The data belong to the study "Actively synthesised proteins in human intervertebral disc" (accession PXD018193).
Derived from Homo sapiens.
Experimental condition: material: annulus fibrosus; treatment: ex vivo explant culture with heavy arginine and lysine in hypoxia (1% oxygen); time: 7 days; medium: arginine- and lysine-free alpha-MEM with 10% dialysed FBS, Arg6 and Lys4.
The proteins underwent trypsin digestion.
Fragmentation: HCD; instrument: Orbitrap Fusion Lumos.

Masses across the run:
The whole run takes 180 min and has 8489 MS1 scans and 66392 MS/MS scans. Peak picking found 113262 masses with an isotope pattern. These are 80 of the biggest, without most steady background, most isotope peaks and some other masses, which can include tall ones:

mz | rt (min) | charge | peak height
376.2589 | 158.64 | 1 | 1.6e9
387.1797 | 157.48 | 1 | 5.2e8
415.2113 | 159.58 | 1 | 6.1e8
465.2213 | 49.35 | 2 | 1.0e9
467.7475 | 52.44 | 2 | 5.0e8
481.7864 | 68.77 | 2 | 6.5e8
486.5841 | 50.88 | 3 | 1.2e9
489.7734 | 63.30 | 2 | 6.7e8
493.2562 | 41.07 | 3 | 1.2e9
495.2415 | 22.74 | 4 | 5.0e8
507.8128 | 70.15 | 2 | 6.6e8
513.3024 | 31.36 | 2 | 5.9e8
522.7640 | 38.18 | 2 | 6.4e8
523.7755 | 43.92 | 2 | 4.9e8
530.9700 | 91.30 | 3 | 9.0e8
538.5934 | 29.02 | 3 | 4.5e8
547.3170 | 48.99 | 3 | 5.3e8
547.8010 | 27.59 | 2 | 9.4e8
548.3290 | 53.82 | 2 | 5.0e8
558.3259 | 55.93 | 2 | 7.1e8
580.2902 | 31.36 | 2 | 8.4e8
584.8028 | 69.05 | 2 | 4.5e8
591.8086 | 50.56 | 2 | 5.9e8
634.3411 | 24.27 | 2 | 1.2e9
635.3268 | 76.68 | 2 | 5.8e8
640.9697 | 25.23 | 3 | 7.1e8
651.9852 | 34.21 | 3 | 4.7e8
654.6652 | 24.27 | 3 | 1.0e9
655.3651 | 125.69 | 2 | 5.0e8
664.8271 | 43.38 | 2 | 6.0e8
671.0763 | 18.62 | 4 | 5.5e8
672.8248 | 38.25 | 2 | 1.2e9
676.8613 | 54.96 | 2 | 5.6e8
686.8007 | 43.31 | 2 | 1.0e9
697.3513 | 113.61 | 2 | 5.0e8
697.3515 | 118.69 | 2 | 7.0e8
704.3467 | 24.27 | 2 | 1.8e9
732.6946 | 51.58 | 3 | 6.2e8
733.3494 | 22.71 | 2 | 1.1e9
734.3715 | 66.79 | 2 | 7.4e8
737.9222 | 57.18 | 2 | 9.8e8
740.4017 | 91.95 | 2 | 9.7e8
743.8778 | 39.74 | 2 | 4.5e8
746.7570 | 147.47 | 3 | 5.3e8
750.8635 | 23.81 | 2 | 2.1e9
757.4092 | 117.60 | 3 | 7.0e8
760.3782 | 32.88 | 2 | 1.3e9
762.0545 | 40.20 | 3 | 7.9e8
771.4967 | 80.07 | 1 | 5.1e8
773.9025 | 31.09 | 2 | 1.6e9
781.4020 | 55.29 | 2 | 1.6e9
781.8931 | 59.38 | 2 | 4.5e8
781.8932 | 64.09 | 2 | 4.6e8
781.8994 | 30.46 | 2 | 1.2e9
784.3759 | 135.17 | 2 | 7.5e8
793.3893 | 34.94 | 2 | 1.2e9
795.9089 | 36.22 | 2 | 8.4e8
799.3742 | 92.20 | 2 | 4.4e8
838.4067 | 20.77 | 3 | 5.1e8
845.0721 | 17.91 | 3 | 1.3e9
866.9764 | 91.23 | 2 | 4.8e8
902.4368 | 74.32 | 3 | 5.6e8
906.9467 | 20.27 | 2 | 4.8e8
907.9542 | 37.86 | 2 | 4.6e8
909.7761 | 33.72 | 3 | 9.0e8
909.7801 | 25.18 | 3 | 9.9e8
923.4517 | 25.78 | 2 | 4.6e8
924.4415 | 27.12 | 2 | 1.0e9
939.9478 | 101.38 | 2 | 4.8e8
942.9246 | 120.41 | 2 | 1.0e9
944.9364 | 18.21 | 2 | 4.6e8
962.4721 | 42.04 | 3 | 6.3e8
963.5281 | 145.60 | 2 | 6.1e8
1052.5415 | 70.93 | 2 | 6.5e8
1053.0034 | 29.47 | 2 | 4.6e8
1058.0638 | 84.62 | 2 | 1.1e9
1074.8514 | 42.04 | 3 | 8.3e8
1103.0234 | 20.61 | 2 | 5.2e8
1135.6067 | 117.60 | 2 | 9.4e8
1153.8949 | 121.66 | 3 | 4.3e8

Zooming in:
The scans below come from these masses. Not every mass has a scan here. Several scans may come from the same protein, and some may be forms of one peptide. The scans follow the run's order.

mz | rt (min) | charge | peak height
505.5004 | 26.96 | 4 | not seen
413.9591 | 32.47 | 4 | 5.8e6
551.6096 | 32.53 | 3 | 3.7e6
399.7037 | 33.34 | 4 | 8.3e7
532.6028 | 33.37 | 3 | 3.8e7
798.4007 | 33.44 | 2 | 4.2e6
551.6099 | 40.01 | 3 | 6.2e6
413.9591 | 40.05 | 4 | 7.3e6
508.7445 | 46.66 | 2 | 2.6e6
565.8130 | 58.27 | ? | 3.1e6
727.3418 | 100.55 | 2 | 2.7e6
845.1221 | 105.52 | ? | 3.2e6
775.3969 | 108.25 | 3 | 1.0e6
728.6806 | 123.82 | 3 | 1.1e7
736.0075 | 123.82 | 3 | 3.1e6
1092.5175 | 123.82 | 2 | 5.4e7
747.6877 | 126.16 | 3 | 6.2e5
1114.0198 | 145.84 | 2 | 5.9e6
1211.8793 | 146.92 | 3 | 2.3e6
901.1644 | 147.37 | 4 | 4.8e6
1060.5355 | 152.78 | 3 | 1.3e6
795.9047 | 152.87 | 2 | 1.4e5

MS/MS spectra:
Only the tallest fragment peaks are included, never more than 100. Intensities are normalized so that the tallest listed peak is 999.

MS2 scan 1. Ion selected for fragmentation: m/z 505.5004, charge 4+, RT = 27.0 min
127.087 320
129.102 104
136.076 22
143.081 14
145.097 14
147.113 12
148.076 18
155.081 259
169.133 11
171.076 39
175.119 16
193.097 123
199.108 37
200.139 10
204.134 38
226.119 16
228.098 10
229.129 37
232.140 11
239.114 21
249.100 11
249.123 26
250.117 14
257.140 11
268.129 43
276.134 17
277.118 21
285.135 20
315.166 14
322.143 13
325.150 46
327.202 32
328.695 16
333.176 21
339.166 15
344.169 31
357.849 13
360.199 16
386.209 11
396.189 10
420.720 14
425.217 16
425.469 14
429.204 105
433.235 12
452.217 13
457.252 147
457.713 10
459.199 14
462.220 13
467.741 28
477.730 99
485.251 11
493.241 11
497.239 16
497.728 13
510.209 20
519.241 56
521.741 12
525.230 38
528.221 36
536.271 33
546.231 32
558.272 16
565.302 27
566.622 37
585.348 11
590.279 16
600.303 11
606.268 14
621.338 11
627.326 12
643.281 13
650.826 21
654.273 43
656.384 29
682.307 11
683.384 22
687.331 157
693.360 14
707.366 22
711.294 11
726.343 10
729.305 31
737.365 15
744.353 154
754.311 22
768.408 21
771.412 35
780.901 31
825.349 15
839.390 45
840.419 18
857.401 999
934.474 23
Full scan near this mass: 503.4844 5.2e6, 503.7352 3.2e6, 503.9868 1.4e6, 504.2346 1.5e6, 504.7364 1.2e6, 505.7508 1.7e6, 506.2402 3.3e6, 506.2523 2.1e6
Interpretation: (+57.02)-YTHFLTQHYDAKPQGR
How sure: 0.60
Alternative assignments: YTH(+57.02)FLTQHYDAKPQGR [0.10]; another sequence or form [0.30]
The site of the modification is ambiguous.
Protein: Angiogenin (ANG, P03950), if the peptide is right
Assignments, assuming the first:
  136.076 imm(Y)
  175.119 y1
  193.097 a1
  229.129 y4^2
  232.140 y2
  322.143 b2
  328.695 y6^2
  357.849 y9^3
  360.199 y3
  386.209 y7^2
  425.217 y14^4
  425.469 y14^4+i
  457.252 y4
  459.199 b3
  467.741 y8^2
  536.271 y9^2
  566.622 y14^3
  585.348 y5
  600.303 y10^2
  606.268 b4
  650.826 y11^2
  656.384 y6
  682.307 b10^2
  707.366 y12^2
  771.412 y7
  780.901 y13^2
  840.419 y14-H2O^2
  934.474 y8

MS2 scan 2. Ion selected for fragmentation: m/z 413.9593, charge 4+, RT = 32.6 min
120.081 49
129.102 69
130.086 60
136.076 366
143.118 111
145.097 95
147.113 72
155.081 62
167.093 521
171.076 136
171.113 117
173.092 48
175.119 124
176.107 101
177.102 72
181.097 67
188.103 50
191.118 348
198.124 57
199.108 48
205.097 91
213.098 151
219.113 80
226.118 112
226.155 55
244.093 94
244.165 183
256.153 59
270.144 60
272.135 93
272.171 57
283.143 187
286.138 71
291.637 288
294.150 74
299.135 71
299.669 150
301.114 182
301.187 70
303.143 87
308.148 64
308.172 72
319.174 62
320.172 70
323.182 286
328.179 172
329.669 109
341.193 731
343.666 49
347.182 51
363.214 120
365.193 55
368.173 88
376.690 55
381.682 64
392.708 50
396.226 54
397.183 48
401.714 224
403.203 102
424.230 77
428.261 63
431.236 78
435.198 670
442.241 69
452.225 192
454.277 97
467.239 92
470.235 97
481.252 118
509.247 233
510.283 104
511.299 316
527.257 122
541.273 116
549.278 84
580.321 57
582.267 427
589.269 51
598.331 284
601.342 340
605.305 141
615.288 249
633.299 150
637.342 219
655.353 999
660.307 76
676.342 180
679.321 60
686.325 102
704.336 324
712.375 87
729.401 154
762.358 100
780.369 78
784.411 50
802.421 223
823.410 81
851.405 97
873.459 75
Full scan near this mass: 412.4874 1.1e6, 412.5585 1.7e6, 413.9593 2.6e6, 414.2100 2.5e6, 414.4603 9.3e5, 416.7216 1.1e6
Interpretation: FYRDPTAFGSGIH(+57.02)K
How sure: 0.90
Protein: Hyaluronan and proteoglycan link protein 1 (HAPLN1, P10915)
Assignments:
  120.081 imm(F)
  129.102 y1-H2O
  130.086 y1-NH3
  136.076 imm(Y)
  147.113 y1
  256.153 y4^2
  270.144 internal PTA
  283.143 a2
  291.637 b4^2
  299.669 y5^2
  319.174 y6-H2O^2
  323.182 y2-H2O
  328.179 y6^2
  341.193 y2
  365.193 internal GIH(+57.02)
  381.682 b6-H2O^2
  392.708 y7-H2O^2
  401.714 y7^2
  435.198 internal YRD
  452.225 internal SGIH(+57.02)
  454.277 y3
  467.239 b3
  470.235 internal RDPT
  511.299 y4
  580.321 y5-H2O
  582.267 b4
  598.331 y5
  637.342 y6-H2O
  655.353 y6
  679.321 b5
  762.358 b6-H2O
  780.369 b6
  784.411 y7-H2O
  802.421 y7
  823.410 a7
  851.405 b7
  873.459 y8

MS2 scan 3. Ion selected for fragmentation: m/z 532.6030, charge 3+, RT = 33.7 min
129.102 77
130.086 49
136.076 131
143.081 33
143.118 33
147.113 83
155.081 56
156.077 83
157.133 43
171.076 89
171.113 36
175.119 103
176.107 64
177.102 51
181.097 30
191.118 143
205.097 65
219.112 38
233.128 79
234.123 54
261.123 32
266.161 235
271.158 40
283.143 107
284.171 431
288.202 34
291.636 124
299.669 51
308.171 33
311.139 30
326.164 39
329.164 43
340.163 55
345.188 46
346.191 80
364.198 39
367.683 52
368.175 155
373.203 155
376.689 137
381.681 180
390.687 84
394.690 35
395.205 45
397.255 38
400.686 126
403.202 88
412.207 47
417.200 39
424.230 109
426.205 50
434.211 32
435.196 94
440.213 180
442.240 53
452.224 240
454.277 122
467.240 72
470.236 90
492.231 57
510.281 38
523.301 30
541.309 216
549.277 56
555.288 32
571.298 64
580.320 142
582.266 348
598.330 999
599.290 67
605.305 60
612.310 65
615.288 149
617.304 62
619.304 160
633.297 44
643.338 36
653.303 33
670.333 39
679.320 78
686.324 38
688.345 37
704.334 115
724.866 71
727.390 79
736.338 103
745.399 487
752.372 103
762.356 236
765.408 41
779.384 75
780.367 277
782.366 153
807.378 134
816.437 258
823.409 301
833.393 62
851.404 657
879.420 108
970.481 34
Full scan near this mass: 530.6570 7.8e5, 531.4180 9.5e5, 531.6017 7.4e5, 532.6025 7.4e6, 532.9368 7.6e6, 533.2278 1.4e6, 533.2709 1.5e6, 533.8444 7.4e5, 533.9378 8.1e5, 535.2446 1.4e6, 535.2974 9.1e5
Compared with scan 2, this peptide measures about 57.02 Da lighter. Shared peaks include scan 2's b3, b4, b4^2, b5, b6, b7 and y1. Moved by the same mass, divided by the ion's charge: scan 2's y2 to 284.171, y3 to 397.255, y4 to 454.277, y5 to 541.309, y5^2 to 271.158.
Interpretation: FYRDPTAFGSGIHK
How sure: 0.99
Protein: Hyaluronan and proteoglycan link protein 1 (HAPLN1, P10915)
Assignments:
  129.102 y1-H2O
  130.086 y1-NH3
  136.076 imm(Y)
  143.118 internal GI-CO
  147.113 y1
  171.113 internal GI
  177.102 internal FG-CO
  191.118 internal AF-CO
  205.097 internal FG
  219.112 internal AF
  234.123 b3^2
  266.161 y2-H2O
  271.158 y5^2
  283.143 a2
  284.171 y2
  291.636 b4^2
  299.669 y6^2
  308.171 internal GIH
  311.139 b2
  340.163 b5^2
  364.198 y7-H2O^2
  373.203 y7^2
  381.681 b6-H2O^2
  390.687 b6^2
  395.205 internal SGIH
  397.255 y3
  417.200 b7-H2O^2
  426.205 b7^2
  435.196 internal YRD
  454.277 y4
  467.240 b3
  470.236 internal RDPT
  523.301 y5-H2O
  541.309 y5
  580.320 y6-H2O
  582.266 b4
  598.330 y6
  643.338 y12^2
  679.320 b5
  724.866 y13^2
  727.390 y7-H2O
  745.399 y7
  752.372 a6
  762.356 b6-H2O
  780.367 b6
  816.437 y8
  823.409 a7
  833.393 b7-H2O
  851.404 b7

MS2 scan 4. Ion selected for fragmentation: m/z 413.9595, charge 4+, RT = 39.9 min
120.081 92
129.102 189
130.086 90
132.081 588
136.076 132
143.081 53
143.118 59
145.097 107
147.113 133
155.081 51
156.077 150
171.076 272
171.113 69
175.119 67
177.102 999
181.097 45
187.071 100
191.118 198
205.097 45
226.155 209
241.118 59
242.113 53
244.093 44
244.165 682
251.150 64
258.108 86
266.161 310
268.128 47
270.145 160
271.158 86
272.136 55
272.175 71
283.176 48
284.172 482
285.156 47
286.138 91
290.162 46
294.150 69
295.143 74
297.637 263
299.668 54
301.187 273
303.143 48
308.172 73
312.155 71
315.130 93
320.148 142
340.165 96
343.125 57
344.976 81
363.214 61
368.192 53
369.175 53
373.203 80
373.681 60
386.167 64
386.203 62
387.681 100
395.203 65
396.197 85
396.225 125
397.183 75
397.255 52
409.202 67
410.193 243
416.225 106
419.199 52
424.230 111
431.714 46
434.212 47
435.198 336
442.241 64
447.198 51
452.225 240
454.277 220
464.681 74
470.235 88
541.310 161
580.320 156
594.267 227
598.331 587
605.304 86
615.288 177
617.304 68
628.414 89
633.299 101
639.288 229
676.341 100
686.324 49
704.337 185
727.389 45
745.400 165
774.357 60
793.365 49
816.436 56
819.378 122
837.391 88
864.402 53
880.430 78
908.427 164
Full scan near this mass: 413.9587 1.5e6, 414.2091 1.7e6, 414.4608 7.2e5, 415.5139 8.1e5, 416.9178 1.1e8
Relative to scan 3, the neutral mass is about 57.02 Da heavier. The peaks in common include scan 3's y4, y5, y5^2, y6, y6^2, y7, y7^2 and y8. Shifted by that mass, divided by the ion's charge: scan 3's b4 to 639.288, b4^2 to 320.148, b6 to 837.391, b6^2 to 419.199, b7 to 908.427.
Interpretation: (+57.02)-FYRDPTAFGSGIHK
How sure: 0.60
Alternative assignments: FYRD(+57.02)PTAFGSGIHK [0.05]; another sequence or form [0.35]
The site of the modification is ambiguous.
Protein: Hyaluronan and proteoglycan link protein 1 (HAPLN1, P10915), if the peptide is right
Assignments, assuming the first:
  120.081 imm(F)
  129.102 y1-H2O
  130.086 y1-NH3
  136.076 imm(Y)
  147.113 y1
  177.102 a1
  205.097 b1
  266.161 y2-H2O
  270.145 internal PTA
  271.158 y5^2
  284.172 y2
  299.668 y6^2
  308.172 internal GIH
  320.148 b4^2
  340.165 a2
  373.203 y7^2
  395.203 internal SGIH
  397.255 y3
  410.193 b6-H2O^2
  419.199 b6^2
  435.198 internal YRD
  454.277 y4
  470.235 internal RDPT
  541.310 y5
  580.320 y6-H2O
  598.331 y6
  639.288 b4
  727.389 y7-H2O
  745.400 y7
  816.436 y8
  819.378 b6-H2O
  837.391 b6
  880.430 a7
  908.427 b7

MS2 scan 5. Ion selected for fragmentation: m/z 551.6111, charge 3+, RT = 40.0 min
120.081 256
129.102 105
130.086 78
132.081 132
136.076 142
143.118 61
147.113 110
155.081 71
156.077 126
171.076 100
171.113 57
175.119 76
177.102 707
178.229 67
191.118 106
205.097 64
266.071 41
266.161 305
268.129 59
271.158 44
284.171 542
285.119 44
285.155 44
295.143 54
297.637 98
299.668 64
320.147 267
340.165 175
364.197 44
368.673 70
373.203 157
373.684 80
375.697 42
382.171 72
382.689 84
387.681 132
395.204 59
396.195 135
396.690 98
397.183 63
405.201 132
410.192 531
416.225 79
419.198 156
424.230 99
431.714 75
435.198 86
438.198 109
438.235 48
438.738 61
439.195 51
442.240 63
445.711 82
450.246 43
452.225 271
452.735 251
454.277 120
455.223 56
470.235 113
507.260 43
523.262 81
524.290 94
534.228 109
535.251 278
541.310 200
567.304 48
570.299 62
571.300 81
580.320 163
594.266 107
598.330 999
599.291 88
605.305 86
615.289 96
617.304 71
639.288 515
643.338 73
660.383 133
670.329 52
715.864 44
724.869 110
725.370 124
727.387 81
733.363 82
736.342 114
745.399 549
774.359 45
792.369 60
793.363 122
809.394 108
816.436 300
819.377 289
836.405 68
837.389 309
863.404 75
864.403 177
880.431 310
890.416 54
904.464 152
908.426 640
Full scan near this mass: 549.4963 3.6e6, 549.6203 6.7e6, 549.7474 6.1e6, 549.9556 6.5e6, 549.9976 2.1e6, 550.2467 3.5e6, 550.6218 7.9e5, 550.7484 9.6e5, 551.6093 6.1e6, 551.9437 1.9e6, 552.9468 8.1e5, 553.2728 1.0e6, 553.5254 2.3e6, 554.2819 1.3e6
Compared with scan 3, the neutral mass is about 57.02 Da heavier. Recurring here: scan 3's y5^2, y6, y6^2, y7, y7^2, y8, y12^2 and y13^2. Shifted by that mass, divided by the ion's charge: that scan's b4 to 639.288, b4^2 to 320.147, b5 to 736.342, b5^2 to 368.673, b6 to 837.389.
Interpretation: (+57.02)-FYRDPTAFGSGIHK
How sure: 0.85
Alternative assignments: another sequence or form [0.15]
Protein: Hyaluronan and proteoglycan link protein 1 (HAPLN1, P10915)
Assignments:
  120.081 imm(F)
  129.102 y1-H2O
  130.086 y1-NH3
  136.076 imm(Y)
  143.118 internal GI-CO
  147.113 y1
  171.113 internal GI
  177.102 a1
  205.097 b1
  266.161 y2-H2O
  271.158 y5^2
  284.171 y2
  299.668 y6^2
  320.147 b4^2
  340.165 a2
  364.197 y7-H2O^2
  368.673 b5^2
  373.203 y7^2
  395.204 internal SGIH
  410.192 b6-H2O^2
  419.198 b6^2
  435.198 internal YRD
  445.711 b7-H2O^2
  454.277 y4
  470.235 internal RDPT
  541.310 y5
  580.320 y6-H2O
  598.330 y6
  639.288 b4
  643.338 y12^2
  715.864 y13-H2O^2
  724.869 y13^2
  725.370 y13^2+i
  727.387 y7-H2O
  736.342 b5
  745.399 y7
  809.394 a6
  816.436 y8
  819.377 b6-H2O
  837.389 b6
  880.431 a7
  890.416 b7-H2O
  908.426 b7

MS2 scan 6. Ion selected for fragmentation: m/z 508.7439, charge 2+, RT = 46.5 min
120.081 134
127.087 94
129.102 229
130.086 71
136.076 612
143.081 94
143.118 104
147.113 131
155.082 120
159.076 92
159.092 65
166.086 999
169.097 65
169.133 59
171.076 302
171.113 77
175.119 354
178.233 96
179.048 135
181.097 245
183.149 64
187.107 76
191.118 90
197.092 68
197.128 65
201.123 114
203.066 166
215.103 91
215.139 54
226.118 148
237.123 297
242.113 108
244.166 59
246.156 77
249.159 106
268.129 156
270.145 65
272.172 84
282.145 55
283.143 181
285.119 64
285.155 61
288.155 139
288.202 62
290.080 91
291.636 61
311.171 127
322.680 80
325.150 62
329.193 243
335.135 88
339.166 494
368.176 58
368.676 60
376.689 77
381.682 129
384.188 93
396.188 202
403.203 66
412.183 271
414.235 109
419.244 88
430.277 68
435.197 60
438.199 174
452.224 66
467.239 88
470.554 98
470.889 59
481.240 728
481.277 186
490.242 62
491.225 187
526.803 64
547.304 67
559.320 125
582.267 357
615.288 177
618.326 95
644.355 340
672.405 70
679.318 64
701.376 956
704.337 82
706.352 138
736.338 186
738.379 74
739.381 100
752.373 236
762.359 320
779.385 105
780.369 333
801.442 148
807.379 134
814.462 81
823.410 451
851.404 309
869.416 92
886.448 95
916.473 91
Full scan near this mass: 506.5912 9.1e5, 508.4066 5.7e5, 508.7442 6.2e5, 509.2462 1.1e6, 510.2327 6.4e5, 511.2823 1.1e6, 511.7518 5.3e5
Compared with scan 3, the neutral mass is about 579.31 Da lighter. Recurring here: scan 3's b3, b4, b4^2, b5, b6 and b7. Moved by the same mass: scan 3's y7 to 166.086 (y1 here), y8 to 237.123 (y2 here).
Interpretation: FYRDPTAF
How sure: 0.99
Protein: Hyaluronan and proteoglycan link protein 1 (HAPLN1, P10915)
Assignments:
  120.081 imm(F)
  136.076 imm(Y)
  166.086 y1
  237.123 y2
  270.145 internal PTA
  283.143 a2
  291.636 b4^2
  381.682 b6-H2O^2
  435.197 internal YRD
  467.239 b3
  582.267 b4
  679.318 b5
  706.352 y6
  752.373 a6
  762.359 b6-H2O
  780.369 b6
  823.410 a7
  851.404 b7
  869.416 y7

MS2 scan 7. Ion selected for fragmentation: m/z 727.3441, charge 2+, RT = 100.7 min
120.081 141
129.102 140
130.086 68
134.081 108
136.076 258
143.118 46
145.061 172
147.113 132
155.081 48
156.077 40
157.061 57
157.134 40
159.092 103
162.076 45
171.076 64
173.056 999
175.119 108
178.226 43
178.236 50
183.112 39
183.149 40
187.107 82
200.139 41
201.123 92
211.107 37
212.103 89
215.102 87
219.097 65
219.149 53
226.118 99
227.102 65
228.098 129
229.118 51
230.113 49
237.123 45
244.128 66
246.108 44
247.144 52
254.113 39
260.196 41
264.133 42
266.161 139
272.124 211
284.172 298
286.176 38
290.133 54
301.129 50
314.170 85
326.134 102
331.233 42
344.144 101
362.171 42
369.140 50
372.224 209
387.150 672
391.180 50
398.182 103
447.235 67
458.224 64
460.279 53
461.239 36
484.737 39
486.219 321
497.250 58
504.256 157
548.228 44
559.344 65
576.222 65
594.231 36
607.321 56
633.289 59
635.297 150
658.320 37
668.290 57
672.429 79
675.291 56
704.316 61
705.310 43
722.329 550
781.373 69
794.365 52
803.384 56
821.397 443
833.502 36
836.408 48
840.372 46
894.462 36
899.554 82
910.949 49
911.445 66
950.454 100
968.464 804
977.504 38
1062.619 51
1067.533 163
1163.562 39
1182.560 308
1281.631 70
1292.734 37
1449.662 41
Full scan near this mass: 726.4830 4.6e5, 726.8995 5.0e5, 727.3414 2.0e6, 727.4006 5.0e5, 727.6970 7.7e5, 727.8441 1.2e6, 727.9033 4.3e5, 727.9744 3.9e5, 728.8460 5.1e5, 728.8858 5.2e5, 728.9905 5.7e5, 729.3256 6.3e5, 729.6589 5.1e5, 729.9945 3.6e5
Interpretation: (+43.01)-EVDVFVSMGYHK
How sure: 0.90
Protein: Hyaluronan and proteoglycan link protein 1 (HAPLN1, P10915)
Assignments:
  120.081 imm(F)
  129.102 y1-H2O
  130.086 y1-NH3
  136.076 imm(Y)
  145.061 a1
  147.113 y1
  173.056 b1
  187.107 internal VS
  215.102 internal VD
  219.149 internal VF-CO
  244.128 a2
  247.144 internal VF
  254.113 b2-H2O
  266.161 y2-H2O
  272.124 b2
  284.172 y2
  301.129 internal YH
  314.170 internal VDV
  362.171 internal DVF
  369.140 b3-H2O
  387.150 b3
  447.235 y3
  458.224 a4
  461.239 internal VDVF
  484.737 y8^2
  486.219 b4
  504.256 y4
  633.289 b5
  635.297 y5
  704.316 y6-H2O
  722.329 y6
  803.384 y7-H2O
  821.397 y7
  950.454 y8-H2O
  968.464 y8
  1067.533 y9
  1182.560 y10
  1281.631 y11

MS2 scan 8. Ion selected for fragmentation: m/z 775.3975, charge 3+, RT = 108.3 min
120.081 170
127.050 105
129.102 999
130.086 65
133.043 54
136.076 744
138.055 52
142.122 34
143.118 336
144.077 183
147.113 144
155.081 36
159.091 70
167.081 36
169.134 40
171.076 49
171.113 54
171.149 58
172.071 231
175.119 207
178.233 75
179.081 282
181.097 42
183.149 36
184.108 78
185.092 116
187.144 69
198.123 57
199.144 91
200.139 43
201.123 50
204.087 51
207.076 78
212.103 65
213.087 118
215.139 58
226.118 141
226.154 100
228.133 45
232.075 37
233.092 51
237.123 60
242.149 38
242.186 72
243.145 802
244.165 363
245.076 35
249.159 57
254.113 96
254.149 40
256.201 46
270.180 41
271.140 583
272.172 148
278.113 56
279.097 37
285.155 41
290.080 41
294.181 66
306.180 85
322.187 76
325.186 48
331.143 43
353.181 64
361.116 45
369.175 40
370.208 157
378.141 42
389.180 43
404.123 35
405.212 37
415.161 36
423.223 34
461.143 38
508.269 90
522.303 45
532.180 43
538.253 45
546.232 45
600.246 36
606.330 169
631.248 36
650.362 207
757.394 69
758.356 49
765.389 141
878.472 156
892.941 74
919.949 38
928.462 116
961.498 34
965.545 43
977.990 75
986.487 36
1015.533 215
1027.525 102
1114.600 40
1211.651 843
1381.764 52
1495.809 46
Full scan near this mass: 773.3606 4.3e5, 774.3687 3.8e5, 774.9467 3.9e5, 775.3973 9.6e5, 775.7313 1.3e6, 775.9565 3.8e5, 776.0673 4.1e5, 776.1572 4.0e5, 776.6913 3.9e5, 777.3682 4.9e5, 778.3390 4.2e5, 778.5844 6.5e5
Interpretation: (+57.02)-NVVVAC(+57.02)ENGLPVHLDQSIFR
How sure: 0.85
Alternative assignments: another sequence or form [0.15]
Protein: Angiogenin (ANG, P03950)
Assignments:
  120.081 imm(F)
  133.043 imm(C(cam))
  143.118 internal VA-CO
  144.077 a1
  171.113 internal VA
  171.149 internal VV-CO
  172.071 b1
  175.119 y1
  199.144 internal VV
  201.123 internal SI
  232.075 internal AC(+57.02)
  243.145 a2
  254.113 b2-NH3
  270.180 internal VVA
  271.140 b2
  285.155 internal NGL
  290.080 internal C(+57.02)E
  322.187 y2
  331.143 internal VAC(+57.02)
  353.181 b3-NH3
  361.116 internal AC(+57.02)E
  370.208 b3
  404.123 internal C(+57.02)EN
  461.143 internal C(+57.02)ENG
  508.269 y8^2
  522.303 y4
  606.330 y10^2
  650.362 y5
  765.389 y6
  878.472 y7
  892.941 y15^2
  919.949 y16-NH3^2
  928.462 y16^2
  977.990 y17^2
  1015.533 y8
  1027.525 y18^2
  1114.600 y9
  1211.651 y10
  1381.764 y12
  1495.809 y13

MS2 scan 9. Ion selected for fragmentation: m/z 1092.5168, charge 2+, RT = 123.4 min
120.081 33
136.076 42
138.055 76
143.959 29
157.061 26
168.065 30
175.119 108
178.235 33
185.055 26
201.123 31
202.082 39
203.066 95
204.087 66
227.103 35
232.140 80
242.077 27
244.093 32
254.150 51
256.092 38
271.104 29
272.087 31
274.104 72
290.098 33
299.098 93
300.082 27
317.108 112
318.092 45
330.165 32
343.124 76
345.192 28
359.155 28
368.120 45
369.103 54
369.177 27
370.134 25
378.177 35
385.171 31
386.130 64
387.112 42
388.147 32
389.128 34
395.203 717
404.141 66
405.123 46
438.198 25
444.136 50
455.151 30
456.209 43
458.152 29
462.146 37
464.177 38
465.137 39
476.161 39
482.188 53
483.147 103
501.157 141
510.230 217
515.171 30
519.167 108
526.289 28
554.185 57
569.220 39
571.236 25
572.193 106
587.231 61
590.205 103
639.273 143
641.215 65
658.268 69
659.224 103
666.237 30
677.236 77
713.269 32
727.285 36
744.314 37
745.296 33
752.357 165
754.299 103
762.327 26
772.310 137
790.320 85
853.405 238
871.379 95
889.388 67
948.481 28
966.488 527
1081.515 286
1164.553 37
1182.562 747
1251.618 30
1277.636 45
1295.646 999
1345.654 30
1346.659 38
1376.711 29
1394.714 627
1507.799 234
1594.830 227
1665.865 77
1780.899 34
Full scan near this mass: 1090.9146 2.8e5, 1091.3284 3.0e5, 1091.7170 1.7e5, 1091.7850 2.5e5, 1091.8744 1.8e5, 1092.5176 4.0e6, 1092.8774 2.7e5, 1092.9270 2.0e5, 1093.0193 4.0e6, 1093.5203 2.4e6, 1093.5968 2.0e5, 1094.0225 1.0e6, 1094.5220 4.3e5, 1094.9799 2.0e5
Interpretation: GGSDSDASLVITDLTLEDYGR
How sure: 0.99
Protein: Hyaluronan and proteoglycan link protein 1 (HAPLN1, P10915)
Assignments:
  136.076 imm(Y)
  175.119 y1
  185.055 internal SD-H2O
  201.123 internal SL
  202.082 b3
  203.066 internal SD
  232.140 y2
  256.092 internal SDA-H2O
  272.087 internal SDS-H2O
  274.104 internal SDA
  290.098 internal SDS
  299.098 b4-H2O
  300.082 internal DSD-H2O
  317.108 b4
  318.092 internal DSD
  330.165 internal ITD
  378.177 y3-NH3
  386.130 b5-H2O
  389.128 internal DSDA
  395.203 y3
  404.141 b5
  405.123 internal SDSD
  501.157 b6-H2O
  510.230 y4
  519.167 b6
  572.193 b7-H2O
  590.205 b7
  639.273 y5
  659.224 b8-H2O
  677.236 b8
  752.357 y6
  762.327 a9
  772.310 b9-H2O
  790.320 b9
  853.405 y7
  871.379 b10-H2O
  889.388 b10
  948.481 y8-H2O
  966.488 y8
  1081.515 y9
  1164.553 y10-H2O
  1182.562 y10
  1277.636 y11-H2O
  1295.646 y11
  1376.711 y12-H2O
  1394.714 y12
  1507.799 y13
  1594.830 y14
  1665.865 y15
  1780.899 y16

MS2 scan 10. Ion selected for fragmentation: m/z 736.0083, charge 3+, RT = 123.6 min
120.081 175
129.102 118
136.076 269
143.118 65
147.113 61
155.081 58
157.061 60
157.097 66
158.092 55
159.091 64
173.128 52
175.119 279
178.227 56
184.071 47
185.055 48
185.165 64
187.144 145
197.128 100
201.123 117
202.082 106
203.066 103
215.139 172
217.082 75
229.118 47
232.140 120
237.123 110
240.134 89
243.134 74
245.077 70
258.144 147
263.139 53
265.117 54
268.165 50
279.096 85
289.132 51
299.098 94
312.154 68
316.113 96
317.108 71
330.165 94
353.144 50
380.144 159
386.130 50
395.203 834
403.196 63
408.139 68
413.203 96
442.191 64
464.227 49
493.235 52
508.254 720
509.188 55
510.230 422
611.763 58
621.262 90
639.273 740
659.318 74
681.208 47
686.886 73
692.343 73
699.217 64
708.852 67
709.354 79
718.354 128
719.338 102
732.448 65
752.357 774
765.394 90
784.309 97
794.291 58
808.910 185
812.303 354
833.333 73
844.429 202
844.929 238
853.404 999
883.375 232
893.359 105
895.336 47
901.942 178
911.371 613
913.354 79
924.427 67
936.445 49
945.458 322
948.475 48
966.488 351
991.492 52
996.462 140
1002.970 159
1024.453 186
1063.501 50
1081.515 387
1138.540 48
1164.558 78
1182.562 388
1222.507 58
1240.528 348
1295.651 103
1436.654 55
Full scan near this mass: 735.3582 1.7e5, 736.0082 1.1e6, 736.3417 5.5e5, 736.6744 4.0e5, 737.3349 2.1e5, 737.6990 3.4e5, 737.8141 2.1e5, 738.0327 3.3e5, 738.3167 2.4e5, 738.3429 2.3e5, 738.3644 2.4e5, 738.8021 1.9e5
Interpretation: none found

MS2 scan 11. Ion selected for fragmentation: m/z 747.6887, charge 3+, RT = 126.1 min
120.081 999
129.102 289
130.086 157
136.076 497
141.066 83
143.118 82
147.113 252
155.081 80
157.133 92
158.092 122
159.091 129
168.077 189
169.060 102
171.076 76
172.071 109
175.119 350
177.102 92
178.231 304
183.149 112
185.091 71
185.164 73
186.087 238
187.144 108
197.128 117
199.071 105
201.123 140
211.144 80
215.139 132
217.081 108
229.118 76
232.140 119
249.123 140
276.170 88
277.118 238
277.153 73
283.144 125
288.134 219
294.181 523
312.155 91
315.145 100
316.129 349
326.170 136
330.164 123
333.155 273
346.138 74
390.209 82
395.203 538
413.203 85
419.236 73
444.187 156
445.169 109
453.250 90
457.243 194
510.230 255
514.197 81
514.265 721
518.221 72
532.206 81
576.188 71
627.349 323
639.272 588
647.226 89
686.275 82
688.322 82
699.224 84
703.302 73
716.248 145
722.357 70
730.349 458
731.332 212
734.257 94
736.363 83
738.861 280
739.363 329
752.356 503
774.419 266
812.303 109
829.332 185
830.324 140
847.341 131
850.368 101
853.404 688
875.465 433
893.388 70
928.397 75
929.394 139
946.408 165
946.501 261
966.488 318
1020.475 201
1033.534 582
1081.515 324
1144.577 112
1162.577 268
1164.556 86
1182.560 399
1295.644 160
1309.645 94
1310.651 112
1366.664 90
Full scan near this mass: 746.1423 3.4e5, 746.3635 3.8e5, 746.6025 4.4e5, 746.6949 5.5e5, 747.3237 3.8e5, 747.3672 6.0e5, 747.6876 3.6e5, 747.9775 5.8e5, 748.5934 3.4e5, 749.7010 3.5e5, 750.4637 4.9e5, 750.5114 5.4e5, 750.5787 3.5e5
Interpretation: (+57.02)-GGSDSDASLVITDLTLEDYGR
How sure: 0.45
Alternative assignments: GGSDSD(+57.02)ASLVITDLTLEDYGR [0.10]; GGSD(+57.02)SDASLVITDLTLEDYGR [0.10]; another sequence or form [0.35]
The site of the modification is ambiguous.
Protein: Hyaluronan and proteoglycan link protein 1 (HAPLN1, P10915), if the peptide is right
Assignments, assuming the first:
  136.076 imm(Y)
  158.092 y1-NH3
  172.071 b2
  175.119 y1
  232.140 y2
  312.155 internal ITD-H2O
  330.164 internal ITD
  395.203 y3
  510.230 y4
  576.188 b6
  639.272 y5
  647.226 b7
  716.248 b8-H2O
  734.257 b8
  752.356 y6
  829.332 b9-H2O
  847.341 b9
  853.404 y7
  928.397 b10-H2O
  946.408 b10
  966.488 y8
  1081.515 y9
  1164.556 y10-H2O
  1182.560 y10
  1295.644 y11

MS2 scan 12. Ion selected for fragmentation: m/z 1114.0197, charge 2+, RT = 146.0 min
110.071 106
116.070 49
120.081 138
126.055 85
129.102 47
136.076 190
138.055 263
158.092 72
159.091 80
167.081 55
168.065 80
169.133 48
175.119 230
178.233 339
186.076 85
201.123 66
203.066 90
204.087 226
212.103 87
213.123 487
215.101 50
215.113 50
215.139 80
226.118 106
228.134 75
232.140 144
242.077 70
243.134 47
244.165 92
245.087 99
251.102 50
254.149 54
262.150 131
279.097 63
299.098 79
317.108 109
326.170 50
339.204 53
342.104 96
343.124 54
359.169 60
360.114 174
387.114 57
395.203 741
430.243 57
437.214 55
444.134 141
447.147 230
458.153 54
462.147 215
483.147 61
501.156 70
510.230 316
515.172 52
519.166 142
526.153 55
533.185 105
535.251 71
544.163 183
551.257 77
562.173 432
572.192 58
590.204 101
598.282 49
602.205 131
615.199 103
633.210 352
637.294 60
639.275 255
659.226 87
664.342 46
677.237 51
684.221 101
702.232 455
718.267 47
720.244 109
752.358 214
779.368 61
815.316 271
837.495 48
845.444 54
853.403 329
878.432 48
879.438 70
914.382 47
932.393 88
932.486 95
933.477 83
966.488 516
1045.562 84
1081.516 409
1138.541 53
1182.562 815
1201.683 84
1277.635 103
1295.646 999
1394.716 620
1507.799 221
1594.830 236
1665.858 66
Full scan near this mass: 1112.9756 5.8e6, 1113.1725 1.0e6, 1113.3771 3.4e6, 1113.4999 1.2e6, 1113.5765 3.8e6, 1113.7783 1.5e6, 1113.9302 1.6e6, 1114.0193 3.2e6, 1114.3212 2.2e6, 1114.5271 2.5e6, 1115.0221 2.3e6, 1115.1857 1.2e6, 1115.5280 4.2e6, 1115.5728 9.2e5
Against scan 9, the neutral mass is about 43.01 Da heavier. Recurring here: that scan's y8, y9, y10, y11, y12, y13, y14 and y15. Moved by the same mass: scan 9's b3 to 245.087, b4 to 360.114, b5 to 447.147, b6 to 562.173, b7 to 633.210.
Interpretation: (+43.01)-GGSDSDASLVITDLTLEDYGR
How sure: 0.80
Alternative assignments: another sequence or form [0.20]
Protein: Hyaluronan and proteoglycan link protein 1 (HAPLN1, P10915), if the peptide is right
Assignments:
  136.076 imm(Y)
  158.092 y1-NH3
  175.119 y1
  201.123 internal SL
  203.066 internal SD
  215.113 y2-NH3
  215.139 internal IT
  232.140 y2
  243.134 internal LE
  245.087 b3
  251.102 internal DY-CO
  279.097 internal DY
  342.104 b4-H2O
  360.114 b4
  395.203 y3
  447.147 b5
  510.230 y4
  544.163 b6-H2O
  562.173 b6
  615.199 b7-H2O
  633.210 b7
  639.275 y5
  702.232 b8-H2O
  720.244 b8
  752.358 y6
  815.316 b9-H2O
  853.403 y7
  914.382 b10-H2O
  932.393 b10
  966.488 y8
  1081.516 y9
  1182.562 y10
  1277.635 y11-H2O
  1295.646 y11
  1394.716 y12
  1507.799 y13
  1594.830 y14
  1665.858 y15

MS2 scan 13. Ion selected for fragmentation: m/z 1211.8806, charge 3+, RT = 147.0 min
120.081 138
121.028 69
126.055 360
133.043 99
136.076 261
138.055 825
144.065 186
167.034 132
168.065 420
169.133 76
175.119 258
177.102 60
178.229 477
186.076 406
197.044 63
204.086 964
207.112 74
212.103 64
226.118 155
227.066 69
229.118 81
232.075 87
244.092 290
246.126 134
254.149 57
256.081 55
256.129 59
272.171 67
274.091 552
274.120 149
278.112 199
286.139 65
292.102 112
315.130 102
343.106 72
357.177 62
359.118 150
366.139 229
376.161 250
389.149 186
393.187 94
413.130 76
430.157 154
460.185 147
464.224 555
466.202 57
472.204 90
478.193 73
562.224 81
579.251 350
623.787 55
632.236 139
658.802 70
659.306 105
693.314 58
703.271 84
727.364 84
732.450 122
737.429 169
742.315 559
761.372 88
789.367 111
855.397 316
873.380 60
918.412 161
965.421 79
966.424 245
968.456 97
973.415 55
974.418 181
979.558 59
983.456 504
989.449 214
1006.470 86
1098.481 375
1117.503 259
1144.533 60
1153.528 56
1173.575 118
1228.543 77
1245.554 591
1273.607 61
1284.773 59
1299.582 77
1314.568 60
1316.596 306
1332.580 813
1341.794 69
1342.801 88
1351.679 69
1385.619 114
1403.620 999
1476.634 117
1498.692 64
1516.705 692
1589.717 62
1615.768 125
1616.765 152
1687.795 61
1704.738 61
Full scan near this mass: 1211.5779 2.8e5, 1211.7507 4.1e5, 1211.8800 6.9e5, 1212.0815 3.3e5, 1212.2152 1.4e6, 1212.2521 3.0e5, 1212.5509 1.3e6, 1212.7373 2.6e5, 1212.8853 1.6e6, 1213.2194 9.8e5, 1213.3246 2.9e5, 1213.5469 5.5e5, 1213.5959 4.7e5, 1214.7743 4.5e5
Interpretation: YNLNFHEAQQAC(+57.02)LDQDAVIASFDQLYDAW(+31.99)R
How sure: 0.90
Protein: Hyaluronan and proteoglycan link protein 1 (HAPLN1, P10915)
Assignments:
  120.081 imm(F)
  133.043 imm(C(cam))
  136.076 imm(Y)
  175.119 y1
  229.118 internal LD
  232.075 internal AC(+57.02)
  244.092 internal DQ
  246.126 internal C(+57.02)L-CO
  274.120 internal C(+57.02)L
  278.112 b2
  286.139 internal DAV
  315.130 internal QDA
  357.177 internal LDQ
  359.118 internal DQD
  376.161 y2-NH3
  389.149 internal C(+57.02)LD
  393.187 y2
  430.157 internal DQDA
  460.185 internal AC(+57.02)LD
  464.224 y3
  466.202 internal HEAQ
  472.204 internal LDQD
  478.193 internal SFDQ
  562.224 y4-NH3
  579.251 y4
  658.802 b11^2
  659.306 b11^2+i
  693.314 y11-H2O^2
  742.315 y5
  761.372 a6
  789.367 b6
  855.397 y6
  918.412 b7
  965.421 b16-H2O^2
  966.424 y7-NH3
  974.418 b16^2
  983.456 y7
  989.449 b8
  1098.481 y8
  1117.503 b9
  1228.543 b10-NH3
  1245.554 b10
  1299.582 b11-NH3
  1314.568 y10-H2O
  1316.596 b11
  1332.580 y10
  1385.619 y11-H2O
  1403.620 y11
  1476.634 b12
  1498.692 y12-H2O
  1516.705 y12
  1589.717 b13
  1615.768 y13
  1616.765 y13+i
  1704.738 b14

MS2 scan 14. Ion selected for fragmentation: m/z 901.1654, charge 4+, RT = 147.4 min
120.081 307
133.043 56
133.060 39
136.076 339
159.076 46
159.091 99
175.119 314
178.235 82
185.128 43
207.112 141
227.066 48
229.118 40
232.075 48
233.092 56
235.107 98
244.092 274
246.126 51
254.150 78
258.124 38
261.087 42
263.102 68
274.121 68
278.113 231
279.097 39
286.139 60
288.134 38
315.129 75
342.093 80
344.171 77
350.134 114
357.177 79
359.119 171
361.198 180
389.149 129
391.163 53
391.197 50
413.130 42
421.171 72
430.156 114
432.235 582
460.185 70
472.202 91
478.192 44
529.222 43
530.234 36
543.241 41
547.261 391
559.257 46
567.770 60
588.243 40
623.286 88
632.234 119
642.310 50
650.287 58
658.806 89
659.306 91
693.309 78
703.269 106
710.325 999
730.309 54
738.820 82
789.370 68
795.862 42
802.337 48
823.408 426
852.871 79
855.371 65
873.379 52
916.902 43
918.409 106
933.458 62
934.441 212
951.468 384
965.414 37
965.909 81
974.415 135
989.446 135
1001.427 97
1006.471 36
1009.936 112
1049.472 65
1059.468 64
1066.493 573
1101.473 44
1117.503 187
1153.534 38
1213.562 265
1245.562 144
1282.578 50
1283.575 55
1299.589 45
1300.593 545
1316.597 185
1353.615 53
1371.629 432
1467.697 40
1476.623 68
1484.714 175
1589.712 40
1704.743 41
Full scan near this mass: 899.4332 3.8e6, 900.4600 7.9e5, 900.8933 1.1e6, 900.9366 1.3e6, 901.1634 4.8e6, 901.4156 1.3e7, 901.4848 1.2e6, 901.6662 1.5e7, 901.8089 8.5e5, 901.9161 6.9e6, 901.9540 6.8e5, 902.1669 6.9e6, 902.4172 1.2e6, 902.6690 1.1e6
Against scan 13, the neutral mass is about 31.99 Da lighter. Shared peaks include that scan's b10, b11, b11^2, b12, b13, b14, b16^2 and y1. Moved by the same mass: that scan's y2 to 361.198, y3 to 432.235, y4 to 547.261, y5 to 710.325, y6 to 823.408.
Interpretation: YNLNFHEAQQAC(+57.02)LDQDAVIASFDQLYDAWR
How sure: 0.99
Protein: Hyaluronan and proteoglycan link protein 1 (HAPLN1, P10915)
Assignments:
  120.081 imm(F)
  133.043 imm(C(cam))
  136.076 imm(Y)
  159.076 internal AS
  159.091 imm(W)
  175.119 y1
  185.128 internal IA
  207.112 internal SF-CO
  229.118 internal LD
  232.075 internal AC(+57.02)
  235.107 internal SF
  244.092 internal DQ
  246.126 internal C(+57.02)L-CO
  258.124 internal AW
  261.087 b2-NH3
  263.102 internal FD
  274.121 internal C(+57.02)L
  278.113 b2
  279.097 internal YD
  286.139 internal DAV
  315.129 internal QDA
  344.171 y2-NH3
  350.134 internal SFD
  357.177 internal LDQ
  359.119 internal DQD
  361.198 y2
  389.149 internal C(+57.02)LD
  391.163 internal FDQ
  391.197 b3
  421.171 internal ASFD
  430.156 internal DQDA
  432.235 y3
  460.185 internal AC(+57.02)LD
  472.202 internal LDQD
  478.192 internal SFDQ
  530.234 y4-NH3
  547.261 y4
  559.257 b9^2
  623.286 b10^2
  650.287 b11-NH3^2
  658.806 b11^2
  659.306 b11^2+i
  710.325 y5
  730.309 b12-NH3^2
  738.820 b12^2
  789.370 b6
  823.408 y6
  852.871 b14^2
  916.902 b15^2
  918.409 b7
  933.458 y7-H2O
  934.441 y7-NH3
  951.468 y7
  965.414 b16-H2O^2
  965.909 b16-NH3^2
  974.415 b16^2
  989.446 b8
  1001.427 b17-NH3^2
  1009.936 b17^2
  1049.472 y8-NH3
  1059.468 b18^2
  1066.493 y8
  1117.503 b9
  1213.562 y9
  1245.562 b10
  1282.578 y10-H2O
  1283.575 y10-NH3
  1300.593 y10
  1316.597 b11
  1353.615 y11-H2O
  1371.629 y11
  1467.697 y12-NH3
  1476.623 b12
  1484.714 y12
  1589.712 b13
  1704.743 b14

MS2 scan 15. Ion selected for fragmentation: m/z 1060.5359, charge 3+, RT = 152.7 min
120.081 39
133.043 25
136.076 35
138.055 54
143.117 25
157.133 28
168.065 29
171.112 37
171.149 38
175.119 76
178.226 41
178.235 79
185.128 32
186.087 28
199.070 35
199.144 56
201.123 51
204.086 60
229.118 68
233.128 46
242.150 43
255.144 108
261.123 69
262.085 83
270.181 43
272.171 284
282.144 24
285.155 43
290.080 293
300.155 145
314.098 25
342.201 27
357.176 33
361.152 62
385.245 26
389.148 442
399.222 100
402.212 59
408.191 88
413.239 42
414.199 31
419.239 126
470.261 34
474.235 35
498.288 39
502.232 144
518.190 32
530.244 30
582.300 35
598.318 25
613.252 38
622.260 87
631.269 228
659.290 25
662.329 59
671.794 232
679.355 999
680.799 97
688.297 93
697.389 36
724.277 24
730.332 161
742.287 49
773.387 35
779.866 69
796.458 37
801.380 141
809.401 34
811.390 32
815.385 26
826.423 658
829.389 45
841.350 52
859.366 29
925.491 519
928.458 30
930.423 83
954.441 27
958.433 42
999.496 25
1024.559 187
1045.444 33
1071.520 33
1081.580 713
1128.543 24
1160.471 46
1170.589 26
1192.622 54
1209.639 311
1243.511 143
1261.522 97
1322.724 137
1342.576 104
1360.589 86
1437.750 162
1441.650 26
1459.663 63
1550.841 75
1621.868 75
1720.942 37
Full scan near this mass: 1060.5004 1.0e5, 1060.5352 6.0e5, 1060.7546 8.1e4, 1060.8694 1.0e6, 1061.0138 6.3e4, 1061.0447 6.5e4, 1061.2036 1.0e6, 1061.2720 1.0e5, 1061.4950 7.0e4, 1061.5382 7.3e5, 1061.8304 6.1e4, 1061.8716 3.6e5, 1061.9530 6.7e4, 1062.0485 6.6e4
Interpretation: C(+57.02)EVIEGLEDDTVVVALDLQGVVFPYFPR
How sure: 0.99
Protein: Hyaluronan and proteoglycan link protein 1 (HAPLN1, P10915)
Assignments:
  120.081 imm(F)
  133.043 a1
  136.076 imm(Y)
  143.117 internal GL-CO
  157.133 internal AL-CO
  171.112 internal GL
  171.149 internal VV-CO
  175.119 y1
  185.128 internal AL
  186.087 internal QG
  199.144 internal VV
  201.123 internal TV
  229.118 internal EV
  233.128 internal PY-CO
  242.150 internal LQ
  255.144 y2-NH3
  261.123 internal PY
  262.085 a2
  270.181 internal VVA
  272.171 y2
  282.144 internal IEG-H2O
  285.155 internal QGV
  290.080 b2
  300.155 internal IEG
  342.201 internal EVI
  357.176 internal DLQ
  361.152 a3
  389.148 b3
  399.222 internal VIEG
  402.212 y3-NH3
  408.191 internal FPY
  413.239 internal IEGL
  414.199 internal DLQG
  419.239 y3
  470.261 internal LDLQ
  474.235 a4
  502.232 b4
  582.300 y4
  631.269 b5
  662.329 y5-NH3
  679.355 y5
  688.297 b6
  773.387 a7
  801.380 b7
  809.401 y6-NH3
  826.423 y6
  925.491 y7
  930.423 b8
  1024.559 y8
  1045.444 b9
  1081.580 y9
  1160.471 b10
  1192.622 y10-NH3
  1209.639 y10
  1243.511 b11-H2O
  1261.522 b11
  1322.724 y11
  1342.576 b12-H2O
  1360.589 b12
  1437.750 y12
  1441.650 b13-H2O
  1459.663 b13
  1550.841 y13
  1621.868 y14
  1720.942 y15

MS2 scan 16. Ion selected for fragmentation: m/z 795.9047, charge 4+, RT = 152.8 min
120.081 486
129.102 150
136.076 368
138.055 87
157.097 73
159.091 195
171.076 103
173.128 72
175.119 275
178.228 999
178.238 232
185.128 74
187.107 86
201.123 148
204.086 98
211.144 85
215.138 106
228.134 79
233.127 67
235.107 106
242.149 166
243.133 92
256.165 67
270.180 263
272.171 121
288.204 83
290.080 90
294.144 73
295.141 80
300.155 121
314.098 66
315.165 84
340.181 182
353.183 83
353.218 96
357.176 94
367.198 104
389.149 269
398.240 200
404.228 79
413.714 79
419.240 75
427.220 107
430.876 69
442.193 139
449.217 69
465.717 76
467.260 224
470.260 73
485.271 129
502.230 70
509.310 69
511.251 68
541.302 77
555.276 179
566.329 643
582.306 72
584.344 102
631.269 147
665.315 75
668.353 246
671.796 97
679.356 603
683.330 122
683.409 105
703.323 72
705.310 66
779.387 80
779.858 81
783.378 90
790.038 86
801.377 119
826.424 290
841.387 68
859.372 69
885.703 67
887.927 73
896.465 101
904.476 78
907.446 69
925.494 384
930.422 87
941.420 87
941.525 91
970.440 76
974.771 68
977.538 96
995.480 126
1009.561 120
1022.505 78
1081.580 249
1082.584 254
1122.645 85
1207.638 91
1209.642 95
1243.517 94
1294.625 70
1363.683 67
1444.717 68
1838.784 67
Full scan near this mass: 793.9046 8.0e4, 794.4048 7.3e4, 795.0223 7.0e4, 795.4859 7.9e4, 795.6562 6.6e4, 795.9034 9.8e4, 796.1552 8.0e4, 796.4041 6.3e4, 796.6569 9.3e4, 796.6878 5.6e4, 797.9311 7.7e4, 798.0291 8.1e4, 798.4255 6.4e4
Interpretation: C(+57.02)EVIEGLEDDTVVVALDLQGVVFPYFPR picked at isotope +1
How sure: 0.99
Protein: Hyaluronan and proteoglycan link protein 1 (HAPLN1, P10915)
Assignments:
  120.081 imm(F)
  136.076 imm(Y)
  175.119 y1
  256.165 internal GVV
  270.180 internal VVA
  272.171 y2
  290.080 b2
  300.155 internal IEG
  340.181 y5^2
  357.176 internal DLQ
  389.149 b3
  398.240 internal LQGV
  413.714 y6^2
  419.240 y3
  470.260 internal LDLQ
  502.230 b4
  582.306 y4
  631.269 b5
  679.356 y5
  801.377 b7
  826.424 y6
  925.494 y7
  930.422 b8
  1081.580 y9
  1082.584 y9+i
  1209.642 y10
  1243.517 b11-H2O

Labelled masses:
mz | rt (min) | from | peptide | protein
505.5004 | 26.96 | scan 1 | (+57.02)-YTHFLTQHYDAKPQGR (uncertain) | ANG, if the peptide is right
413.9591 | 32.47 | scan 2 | FYRDPTAFGSGIH(+57.02)K | HAPLN1
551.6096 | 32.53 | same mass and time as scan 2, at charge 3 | FYRDPTAFGSGIH(+57.02)K | HAPLN1
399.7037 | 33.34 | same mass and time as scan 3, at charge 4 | FYRDPTAFGSGIHK | HAPLN1
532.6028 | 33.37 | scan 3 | FYRDPTAFGSGIHK | HAPLN1
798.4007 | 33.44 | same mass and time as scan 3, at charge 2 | FYRDPTAFGSGIHK | HAPLN1
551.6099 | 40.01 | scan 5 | (+57.02)-FYRDPTAFGSGIHK | HAPLN1
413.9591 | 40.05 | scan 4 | (+57.02)-FYRDPTAFGSGIHK (uncertain) | HAPLN1, if the peptide is right
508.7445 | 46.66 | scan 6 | FYRDPTAF | HAPLN1
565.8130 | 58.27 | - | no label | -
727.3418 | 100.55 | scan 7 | (+43.01)-EVDVFVSMGYHK | HAPLN1
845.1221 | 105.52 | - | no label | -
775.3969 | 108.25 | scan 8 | (+57.02)-NVVVAC(+57.02)ENGLPVHLDQSIFR | ANG
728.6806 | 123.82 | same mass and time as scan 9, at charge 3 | GGSDSDASLVITDLTLEDYGR | HAPLN1
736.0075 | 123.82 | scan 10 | no label | -
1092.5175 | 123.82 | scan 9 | GGSDSDASLVITDLTLEDYGR | HAPLN1
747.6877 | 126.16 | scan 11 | (+57.02)-GGSDSDASLVITDLTLEDYGR (only a guess) | HAPLN1, if the peptide is right
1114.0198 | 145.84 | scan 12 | (+43.01)-GGSDSDASLVITDLTLEDYGR (uncertain) | HAPLN1, if the peptide is right
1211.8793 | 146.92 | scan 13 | YNLNFHEAQQAC(+57.02)LDQDAVIASFDQLYDAW(+31.99)R | HAPLN1
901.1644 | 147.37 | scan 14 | YNLNFHEAQQAC(+57.02)LDQDAVIASFDQLYDAWR | HAPLN1
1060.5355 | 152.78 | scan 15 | C(+57.02)EVIEGLEDDTVVVALDLQGVVFPYFPR | HAPLN1
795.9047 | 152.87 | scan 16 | C(+57.02)EVIEGLEDDTVVVALDLQGVVFPYFPR picked at isotope +1 | HAPLN1

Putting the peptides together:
- Scans 2, 3, 5, 6, 7, 9, 13, 14, 15 and 16: 6 peptides of Hyaluronan and proteoglycan link protein 1 (HAPLN1, P10915). These scans cover residues 63-76, 91-102, 116-136, 139-166 and 170-199 of its 354 residues. Scans 4, 11 and 12 may belong here too.